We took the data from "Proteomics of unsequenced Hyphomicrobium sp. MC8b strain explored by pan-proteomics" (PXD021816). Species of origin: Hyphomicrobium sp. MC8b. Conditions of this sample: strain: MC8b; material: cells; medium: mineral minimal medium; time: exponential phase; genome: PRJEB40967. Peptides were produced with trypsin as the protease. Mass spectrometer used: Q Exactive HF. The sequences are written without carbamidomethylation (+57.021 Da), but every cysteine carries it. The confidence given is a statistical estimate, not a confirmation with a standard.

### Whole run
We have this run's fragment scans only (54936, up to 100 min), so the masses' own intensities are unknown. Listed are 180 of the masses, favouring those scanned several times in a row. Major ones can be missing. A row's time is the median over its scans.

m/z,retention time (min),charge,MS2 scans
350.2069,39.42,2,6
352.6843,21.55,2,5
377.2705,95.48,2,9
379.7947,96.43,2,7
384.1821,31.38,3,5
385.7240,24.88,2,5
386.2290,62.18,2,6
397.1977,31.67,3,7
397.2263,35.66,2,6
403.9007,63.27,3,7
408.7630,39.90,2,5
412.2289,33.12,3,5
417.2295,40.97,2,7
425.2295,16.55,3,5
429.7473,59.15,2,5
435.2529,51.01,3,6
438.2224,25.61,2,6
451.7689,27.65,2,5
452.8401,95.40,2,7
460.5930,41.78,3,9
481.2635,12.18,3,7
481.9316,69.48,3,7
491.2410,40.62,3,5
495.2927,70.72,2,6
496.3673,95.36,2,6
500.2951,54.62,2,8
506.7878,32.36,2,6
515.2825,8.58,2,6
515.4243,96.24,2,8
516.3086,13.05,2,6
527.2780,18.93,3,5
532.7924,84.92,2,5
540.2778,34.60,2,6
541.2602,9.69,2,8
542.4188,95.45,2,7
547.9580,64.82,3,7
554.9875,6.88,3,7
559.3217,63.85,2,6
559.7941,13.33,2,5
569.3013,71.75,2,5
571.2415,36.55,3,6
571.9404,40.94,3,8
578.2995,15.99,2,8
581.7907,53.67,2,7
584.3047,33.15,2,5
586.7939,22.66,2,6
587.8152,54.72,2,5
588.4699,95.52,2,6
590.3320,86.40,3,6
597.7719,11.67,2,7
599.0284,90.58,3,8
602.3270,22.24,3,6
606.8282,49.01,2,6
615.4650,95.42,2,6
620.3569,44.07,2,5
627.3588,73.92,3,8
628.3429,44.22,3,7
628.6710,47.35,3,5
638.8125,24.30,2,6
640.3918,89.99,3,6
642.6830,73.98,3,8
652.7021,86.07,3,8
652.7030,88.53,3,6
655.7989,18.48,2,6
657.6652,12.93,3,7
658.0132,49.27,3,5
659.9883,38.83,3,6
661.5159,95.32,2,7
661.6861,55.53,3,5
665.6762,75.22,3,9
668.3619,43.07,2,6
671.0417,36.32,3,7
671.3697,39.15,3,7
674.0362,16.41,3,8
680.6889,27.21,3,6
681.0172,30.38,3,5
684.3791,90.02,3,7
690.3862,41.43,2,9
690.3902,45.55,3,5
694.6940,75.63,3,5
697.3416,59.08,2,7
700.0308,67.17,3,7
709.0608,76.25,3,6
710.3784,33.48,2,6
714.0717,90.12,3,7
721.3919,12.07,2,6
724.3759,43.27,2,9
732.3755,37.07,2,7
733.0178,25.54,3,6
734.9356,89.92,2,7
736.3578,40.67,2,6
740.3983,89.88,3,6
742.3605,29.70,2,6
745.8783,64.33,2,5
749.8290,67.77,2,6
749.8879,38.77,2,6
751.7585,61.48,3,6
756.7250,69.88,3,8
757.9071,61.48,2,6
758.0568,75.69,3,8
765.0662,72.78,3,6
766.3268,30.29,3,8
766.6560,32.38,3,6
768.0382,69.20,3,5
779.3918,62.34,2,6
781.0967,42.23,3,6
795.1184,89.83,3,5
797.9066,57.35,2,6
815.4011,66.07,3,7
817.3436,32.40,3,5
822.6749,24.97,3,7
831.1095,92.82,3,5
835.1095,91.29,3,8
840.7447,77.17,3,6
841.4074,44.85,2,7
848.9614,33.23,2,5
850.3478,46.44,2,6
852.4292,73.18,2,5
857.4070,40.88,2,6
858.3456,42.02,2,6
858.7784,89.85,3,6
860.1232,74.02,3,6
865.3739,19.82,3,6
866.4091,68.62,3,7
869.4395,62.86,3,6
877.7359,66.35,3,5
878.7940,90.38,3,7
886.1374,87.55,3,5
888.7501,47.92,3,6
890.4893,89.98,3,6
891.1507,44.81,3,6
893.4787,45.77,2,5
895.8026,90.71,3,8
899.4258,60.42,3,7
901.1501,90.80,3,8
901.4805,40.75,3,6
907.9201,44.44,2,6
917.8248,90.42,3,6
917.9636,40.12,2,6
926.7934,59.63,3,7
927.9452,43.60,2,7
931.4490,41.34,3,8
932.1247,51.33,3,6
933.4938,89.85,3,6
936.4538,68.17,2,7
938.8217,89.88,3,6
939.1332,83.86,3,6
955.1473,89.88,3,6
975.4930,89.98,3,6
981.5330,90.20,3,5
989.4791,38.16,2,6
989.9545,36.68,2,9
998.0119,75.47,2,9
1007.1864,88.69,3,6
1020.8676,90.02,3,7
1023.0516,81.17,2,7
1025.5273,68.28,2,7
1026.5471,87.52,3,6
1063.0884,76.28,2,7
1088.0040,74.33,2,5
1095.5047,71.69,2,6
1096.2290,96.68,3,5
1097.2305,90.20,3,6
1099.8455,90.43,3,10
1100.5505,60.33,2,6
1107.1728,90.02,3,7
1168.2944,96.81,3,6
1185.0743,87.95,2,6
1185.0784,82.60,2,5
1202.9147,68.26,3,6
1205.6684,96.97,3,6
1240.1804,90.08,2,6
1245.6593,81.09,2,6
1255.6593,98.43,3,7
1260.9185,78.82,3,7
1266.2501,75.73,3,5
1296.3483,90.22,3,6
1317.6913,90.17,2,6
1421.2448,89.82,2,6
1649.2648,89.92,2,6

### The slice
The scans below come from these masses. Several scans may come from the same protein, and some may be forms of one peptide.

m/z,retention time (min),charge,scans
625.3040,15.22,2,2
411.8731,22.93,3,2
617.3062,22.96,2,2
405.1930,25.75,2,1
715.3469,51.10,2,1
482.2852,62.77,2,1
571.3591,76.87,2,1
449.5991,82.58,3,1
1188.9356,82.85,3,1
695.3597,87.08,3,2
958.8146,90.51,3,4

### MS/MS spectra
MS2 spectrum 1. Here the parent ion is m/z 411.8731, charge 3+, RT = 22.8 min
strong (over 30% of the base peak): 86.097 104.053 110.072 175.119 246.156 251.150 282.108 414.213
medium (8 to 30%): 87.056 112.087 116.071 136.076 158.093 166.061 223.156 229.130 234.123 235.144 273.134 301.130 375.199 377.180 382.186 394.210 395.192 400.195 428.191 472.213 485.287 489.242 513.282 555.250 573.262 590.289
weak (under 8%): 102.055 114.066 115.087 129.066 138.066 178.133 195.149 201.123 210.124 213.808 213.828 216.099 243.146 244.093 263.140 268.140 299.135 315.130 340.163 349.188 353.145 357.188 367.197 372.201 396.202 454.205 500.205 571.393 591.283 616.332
Proposed sequence: LHYVMTNEAR
Chance of being right: 99%
Fragment annotation:
mz,ion
86.097,imm(L/I)
87.056,imm(N)
102.055,imm(E)
104.053,imm(M)
110.072,imm(H)
112.087,imm(R-NH3)
136.076,imm(Y)
158.093,y1-NH3
175.119,y1
216.099,int. TN
223.156,a2
229.130,y2-NH3
235.144,int. YV-CO
244.093,int. NE
246.156,y2
251.150,b2
263.140,int. YV
273.134,int. HY-CO
301.130,int. HY
315.130,int. NEA
357.188,y3-H2O
375.199,y3
396.202,b3-H2O
400.195,int. HYV
414.213,b3
472.213,y4-NH3
485.287,a4
489.242,y4
513.282,b4
573.262,y5-NH3
590.289,y5

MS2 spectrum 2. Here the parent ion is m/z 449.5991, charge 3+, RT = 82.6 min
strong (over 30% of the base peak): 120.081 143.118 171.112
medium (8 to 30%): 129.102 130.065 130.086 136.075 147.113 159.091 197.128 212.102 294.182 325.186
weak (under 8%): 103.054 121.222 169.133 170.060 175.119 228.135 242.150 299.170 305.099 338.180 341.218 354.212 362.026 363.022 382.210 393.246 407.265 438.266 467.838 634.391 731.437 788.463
Proposed sequence: AVLGAFGPNLLFK
Chance of being right: 99%
Fragment annotation:
mz,ion
120.081,imm(F)
129.102,y1-H2O
130.086,y1-NH3
143.118,a2
147.113,y1
171.112,b2
212.102,int. PN
228.135,int. NL
242.150,int. LGA
294.182,y2
325.186,int. PNL
341.218,b4
382.210,int. GPNL
407.265,y3
634.391,y5
731.437,y6
788.463,y7

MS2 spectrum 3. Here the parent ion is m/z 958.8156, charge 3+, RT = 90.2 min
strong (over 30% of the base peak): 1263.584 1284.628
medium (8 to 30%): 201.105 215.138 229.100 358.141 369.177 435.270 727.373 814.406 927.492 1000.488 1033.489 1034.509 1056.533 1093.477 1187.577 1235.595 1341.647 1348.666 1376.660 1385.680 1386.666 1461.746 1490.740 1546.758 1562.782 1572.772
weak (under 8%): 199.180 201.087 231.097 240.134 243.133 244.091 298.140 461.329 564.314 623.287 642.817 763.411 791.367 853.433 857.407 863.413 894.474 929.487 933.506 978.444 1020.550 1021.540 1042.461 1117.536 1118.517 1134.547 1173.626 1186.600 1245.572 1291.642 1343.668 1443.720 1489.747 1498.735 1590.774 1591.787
Proposed sequence: GIDDYARLETEILTPMEISYEFVR(me)
Chance of being right: 60%
Next best: GIDDYARLETEILTPMEISYE(me)FVR, probability 25%
The site of the modification is ambiguous.
Fragment annotation for the first candidate:
mz,ion
201.105,int. PM-CO
215.138,int. LT
229.100,int. PM
231.097,int. ET
243.133,int. LE
358.141,int. PME
435.270,y3
564.314,y4
623.287,b11-H2O++
642.817,y10++
727.373,y5
791.367,b7
814.406,y6
927.492,y7
1033.489,b9
1056.533,y8
1134.547,b10
1187.577,y9
1235.595,a11
1245.572,b11-H2O
1263.584,b11
1284.628,y10
1343.668,b23++
1348.666,a12
1376.660,b12
1385.680,y11
1461.746,a13
1489.747,b13
1498.735,y12
1572.772,b14-H2O
1590.774,b14
1591.787,b14 M+1

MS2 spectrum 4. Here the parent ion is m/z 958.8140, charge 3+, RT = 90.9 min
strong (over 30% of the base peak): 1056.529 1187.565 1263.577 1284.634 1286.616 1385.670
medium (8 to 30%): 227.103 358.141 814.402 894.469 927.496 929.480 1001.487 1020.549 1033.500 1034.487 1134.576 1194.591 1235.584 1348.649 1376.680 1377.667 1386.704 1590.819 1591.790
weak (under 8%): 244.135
Proposed sequence: GIDDYARLETEILTPMEISYE(me)FVR
Chance of being right: 35%
Fragment annotation:
mz,ion
358.141,int. PME
814.402,y6
927.496,y7
1033.500,b9
1056.529,y8
1187.565,y9
1235.584,a11
1263.577,b11
1284.634,y10
1286.616,y21-NH3++
1376.680,b12
1385.670,y11
1590.819,b14

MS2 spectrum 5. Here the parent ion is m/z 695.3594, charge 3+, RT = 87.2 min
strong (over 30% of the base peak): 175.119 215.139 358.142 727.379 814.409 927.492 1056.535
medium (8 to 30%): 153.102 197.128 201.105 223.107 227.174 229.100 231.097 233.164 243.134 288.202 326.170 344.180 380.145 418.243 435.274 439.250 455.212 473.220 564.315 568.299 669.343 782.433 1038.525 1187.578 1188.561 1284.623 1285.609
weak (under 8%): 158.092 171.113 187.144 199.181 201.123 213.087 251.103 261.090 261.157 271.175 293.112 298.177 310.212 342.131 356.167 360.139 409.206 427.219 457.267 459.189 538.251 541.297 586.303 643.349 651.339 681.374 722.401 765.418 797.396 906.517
Proposed sequence: not identified

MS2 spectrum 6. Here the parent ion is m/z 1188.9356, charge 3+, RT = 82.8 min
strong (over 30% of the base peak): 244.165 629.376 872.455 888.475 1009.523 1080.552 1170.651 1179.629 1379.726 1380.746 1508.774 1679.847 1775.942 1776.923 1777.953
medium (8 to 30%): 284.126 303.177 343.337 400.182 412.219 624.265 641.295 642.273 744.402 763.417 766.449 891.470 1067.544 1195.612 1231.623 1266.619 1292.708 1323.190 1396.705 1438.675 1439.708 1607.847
Proposed sequence: unidentified

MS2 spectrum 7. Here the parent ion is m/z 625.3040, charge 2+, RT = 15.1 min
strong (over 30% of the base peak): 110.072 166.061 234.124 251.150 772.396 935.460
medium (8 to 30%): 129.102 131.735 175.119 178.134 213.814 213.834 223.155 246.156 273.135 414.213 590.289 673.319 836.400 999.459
Compared with scan 1, the neutral mass is about 16.00 Da heavier. The peaks in common include scan 1's b2, b3, y1, y2 and y5.
Proposed sequence: LHYVM(ox)TNEAR
Chance of being right: 99%
Fragment annotation:
mz,ion
110.072,imm(H)
175.119,y1
223.155,a2
246.156,y2
251.150,b2
414.213,b3
590.289,y5
772.396,y7-CH4SO
836.400,y7
935.460,y8-CH4SO
999.459,y8

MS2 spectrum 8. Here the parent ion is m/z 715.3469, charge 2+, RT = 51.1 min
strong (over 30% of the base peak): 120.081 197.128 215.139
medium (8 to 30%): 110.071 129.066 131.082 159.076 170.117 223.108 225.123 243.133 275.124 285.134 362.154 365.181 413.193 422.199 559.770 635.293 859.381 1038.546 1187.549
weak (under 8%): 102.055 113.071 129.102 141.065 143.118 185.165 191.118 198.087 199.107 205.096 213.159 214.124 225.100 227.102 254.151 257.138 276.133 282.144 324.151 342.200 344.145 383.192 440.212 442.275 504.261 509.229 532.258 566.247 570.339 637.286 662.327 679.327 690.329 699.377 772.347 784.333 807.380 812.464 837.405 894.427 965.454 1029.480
Proposed sequence: EIGTGISHHFGAFG
Chance of being right: 90%
Fragment annotation:
mz,ion
102.055,a1
110.071,imm(H)
120.081,imm(F)
129.066,int. GA
131.082,int. GT-CO
141.065,int. GT-H2O
159.076,int. GT
205.096,y2-H2O
215.139,a2
223.108,y2
225.123,b2-H2O
243.133,b2
257.138,int. HF-CO
275.124,int. HH
276.133,y3-H2O
282.144,b3-H2O
285.134,int. HF
344.145,int. SHH-H2O
362.154,int. SHH
383.192,b4-H2O
413.193,int. HFGA
440.212,b5-H2O
559.770,b11-H2O++
635.293,y6
772.347,y7
859.381,y8
1029.480,y10
1187.549,y12

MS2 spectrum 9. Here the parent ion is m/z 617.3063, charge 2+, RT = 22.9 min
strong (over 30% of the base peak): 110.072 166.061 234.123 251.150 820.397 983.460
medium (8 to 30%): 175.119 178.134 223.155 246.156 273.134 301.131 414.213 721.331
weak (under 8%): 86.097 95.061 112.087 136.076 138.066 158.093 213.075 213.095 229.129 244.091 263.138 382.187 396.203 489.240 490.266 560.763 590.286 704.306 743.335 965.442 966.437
The same neutral mass as scan 1, at another charge and at about the same time. Recurring here: that scan's b2, b3, y1, y2, y4 and y5.
Proposed sequence: LHYVMTNEAR
Chance of being right: 99%
Fragment annotation:
mz,ion
86.097,imm(L/I)
110.072,imm(H)
112.087,imm(R-NH3)
136.076,imm(Y)
158.093,y1-NH3
175.119,y1
223.155,a2
229.129,y2-NH3
244.091,int. NE
246.156,y2
251.150,b2
263.138,int. YV
273.134,int. HY-CO
301.131,int. HY
396.203,b3-H2O
414.213,b3
489.240,y4
560.763,y9++
590.286,y5
704.306,y6-NH3
721.331,y6
820.397,y7
965.442,y8-H2O
966.437,y8-NH3
983.460,y8

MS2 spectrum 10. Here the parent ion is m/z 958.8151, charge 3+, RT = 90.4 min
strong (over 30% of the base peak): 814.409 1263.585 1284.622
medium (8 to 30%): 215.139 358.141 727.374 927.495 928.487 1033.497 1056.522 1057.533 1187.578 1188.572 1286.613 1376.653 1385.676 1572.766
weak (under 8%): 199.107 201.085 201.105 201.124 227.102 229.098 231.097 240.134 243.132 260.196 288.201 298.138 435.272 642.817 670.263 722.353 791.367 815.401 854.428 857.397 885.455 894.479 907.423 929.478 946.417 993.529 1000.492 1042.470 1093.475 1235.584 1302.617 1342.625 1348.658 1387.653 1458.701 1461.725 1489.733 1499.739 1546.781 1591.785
Proposed sequence: GIDDYARLETEILTPMEISYEFVR(me)
Chance of being right: 75%
Next best: GIDDYARLETEILTPMEISYE(me)FVR, probability 15%
The site of the modification is ambiguous.
Fragment annotation for the first candidate:
mz,ion
199.107,int. TP
201.105,int. PM-CO
201.124,int. IS
215.139,int. LT
229.098,int. PM
231.097,int. ET
243.132,int. LE
288.201,y2
358.141,int. PME
435.272,y3
642.817,y10++
727.374,y5
791.367,b7
814.409,y6
927.495,y7
1033.497,b9
1056.522,y8
1057.533,y8 M+1
1187.578,y9
1188.572,y9 M+1
1235.584,a11
1263.585,b11
1284.622,y10
1286.613,y21-NH3++
1376.653,b12
1385.676,y11
1489.733,b13
1572.766,b14-H2O

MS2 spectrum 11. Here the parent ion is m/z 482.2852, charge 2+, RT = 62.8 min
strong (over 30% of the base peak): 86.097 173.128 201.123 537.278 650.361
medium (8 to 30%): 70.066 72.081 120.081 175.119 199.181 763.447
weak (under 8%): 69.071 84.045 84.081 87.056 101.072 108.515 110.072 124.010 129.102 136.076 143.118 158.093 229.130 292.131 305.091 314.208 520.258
Proposed sequence: SLILGSFAR
Chance of being right: 95%
Fragment annotation:
mz,ion
86.097,imm(L/I)
120.081,imm(F)
158.093,y1-NH3
173.128,a2
175.119,y1
201.123,b2
229.130,y2-NH3
292.131,int. GSF
314.208,b3
537.278,y5
650.361,y6
763.447,y7

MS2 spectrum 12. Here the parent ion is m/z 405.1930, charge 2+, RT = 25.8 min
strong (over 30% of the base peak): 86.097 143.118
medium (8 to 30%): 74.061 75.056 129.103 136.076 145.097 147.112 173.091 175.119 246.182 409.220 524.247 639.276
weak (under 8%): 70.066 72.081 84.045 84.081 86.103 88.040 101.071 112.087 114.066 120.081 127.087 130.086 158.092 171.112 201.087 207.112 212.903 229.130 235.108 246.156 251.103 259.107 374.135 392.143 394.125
Proposed sequence: GIDDYAR
Chance of being right: 90%
Fragment annotation:
mz,ion
86.097,imm(L/I)
88.040,imm(D)
112.087,imm(R-NH3)
136.076,imm(Y)
143.118,a2
158.092,y1-NH3
171.112,b2
175.119,y1
207.112,int. YA-CO
229.130,y2-NH3
235.108,int. YA
246.156,y2
394.125,int. DDY
409.220,y3
524.247,y4
639.276,y5

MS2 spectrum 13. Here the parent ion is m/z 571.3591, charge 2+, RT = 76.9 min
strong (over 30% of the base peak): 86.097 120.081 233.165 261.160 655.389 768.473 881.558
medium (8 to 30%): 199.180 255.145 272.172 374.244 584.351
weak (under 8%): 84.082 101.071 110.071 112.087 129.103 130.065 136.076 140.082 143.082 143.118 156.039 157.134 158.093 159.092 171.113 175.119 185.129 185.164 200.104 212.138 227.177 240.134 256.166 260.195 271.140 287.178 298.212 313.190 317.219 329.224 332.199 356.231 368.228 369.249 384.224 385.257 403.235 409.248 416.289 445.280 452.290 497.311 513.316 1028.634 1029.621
Proposed sequence: IFILAAQLPR
Chance of being right: 99%
Fragment annotation:
mz,ion
86.097,imm(L/I)
101.071,imm(Q)
112.087,imm(R-NH3)
120.081,imm(F)
143.082,int. AA
157.134,int. LA-CO
158.093,y1-NH3
175.119,y1
185.129,int. LA
199.180,int. IL-CO
200.104,int. AQ
227.177,int. IL
233.165,a2
255.145,y2-NH3
256.166,int. LAA
261.160,b2
271.140,int. AAQ
272.172,y2
298.212,int. ILA
313.190,int. AQL
356.231,b3-H2O
368.228,y3-NH3
369.249,int. ILAA
374.244,b3
384.224,int. LAAQ
385.257,y3
445.280,int. FILA
513.316,y4
584.351,y5
655.389,y6
768.473,y7
881.558,y8
1028.634,y9

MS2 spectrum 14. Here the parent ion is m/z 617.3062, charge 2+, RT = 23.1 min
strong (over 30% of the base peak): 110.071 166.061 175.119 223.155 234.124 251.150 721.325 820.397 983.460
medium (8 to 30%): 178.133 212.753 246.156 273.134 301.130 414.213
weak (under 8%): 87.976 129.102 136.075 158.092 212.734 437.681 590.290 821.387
Same precursor as scan 9 and at about the same time. Recurring here: that scan's b2, b3, y1, y2, y5, y6, y7 and y8.
Proposed sequence: LHYVMTNEAR
Chance of being right: 99%
Fragment annotation:
mz,ion
110.071,imm(H)
136.075,imm(Y)
158.092,y1-NH3
175.119,y1
223.155,a2
246.156,y2
251.150,b2
273.134,int. HY-CO
301.130,int. HY
414.213,b3
590.290,y5
721.325,y6
820.397,y7
983.460,y8

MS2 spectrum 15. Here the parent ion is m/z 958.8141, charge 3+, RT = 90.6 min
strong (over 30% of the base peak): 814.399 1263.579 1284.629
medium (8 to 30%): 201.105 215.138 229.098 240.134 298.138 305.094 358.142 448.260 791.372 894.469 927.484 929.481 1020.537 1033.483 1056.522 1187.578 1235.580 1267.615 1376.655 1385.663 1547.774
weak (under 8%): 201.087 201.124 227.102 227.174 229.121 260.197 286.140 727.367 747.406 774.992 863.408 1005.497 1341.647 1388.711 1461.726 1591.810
Proposed sequence: GIDDYARLETEILTPMEISYE(me)FVR
Chance of being right: 80%
Next best: GIDDYARLETEILTPMEISYEFVR(me), probability 5%
The site of the modification is ambiguous.
Fragment annotation for the first candidate:
mz,ion
201.105,int. PM-CO
215.138,int. LT
227.174,int. IL
229.098,int. PM
286.140,b3
358.142,int. PME
727.367,y5
791.372,b7
814.399,y6
927.484,y7
1033.483,b9
1056.522,y8
1187.578,y9
1235.580,a11
1263.579,b11
1267.615,y10-NH3
1284.629,y10
1341.647,b23-H2O++
1376.655,b12
1385.663,y11

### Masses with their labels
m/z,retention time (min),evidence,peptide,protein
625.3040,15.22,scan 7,LHYVM(ox)TNEAR,Phosphoenolpyruvate carboxylase (A0A1I7NRU6)
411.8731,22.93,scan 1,LHYVMTNEAR,Phosphoenolpyruvate carboxylase (A0A1I7NRU6)
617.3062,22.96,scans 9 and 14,LHYVMTNEAR,Phosphoenolpyruvate carboxylase (A0A1I7NRU6)
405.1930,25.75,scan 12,GIDDYAR,Phosphoenolpyruvate carboxylase (A0A1I7NRU6)
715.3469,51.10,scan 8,EIGTGISHHFGAFG,Phosphoenolpyruvate carboxylase (A0A1I7NRU6)
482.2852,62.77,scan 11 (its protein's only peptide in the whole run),SLILGSFAR,ATPase AAA (N0BB68) (rests on one peptide)
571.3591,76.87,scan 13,IFILAAQLPR,Phosphoenolpyruvate carboxylase (A0A1I7NRU6)
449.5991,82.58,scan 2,AVLGAFGPNLLFK,Phosphoenolpyruvate carboxylase (A0A1I7NRU6)
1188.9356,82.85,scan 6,unassigned,-
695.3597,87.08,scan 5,unassigned,-
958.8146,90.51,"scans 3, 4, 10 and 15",GIDDYARLETEILTPMEISYE(me)FVR (site uncertain),Phosphoenolpyruvate carboxylase (A0A1I7NRU6)

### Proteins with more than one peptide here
- Scans 1, 2, 3, 7, 8, 9, 10, 12, 13, 14 and 15: 6 peptides of Phosphoenolpyruvate carboxylase (SAMN04488557_3110, A0A1I7NRU6, Hyphomicrobium facile). These scans cover residues 569-578, 659-671, 849-858 and 912-949 of its 949 residues. Scan 4 may belong here too.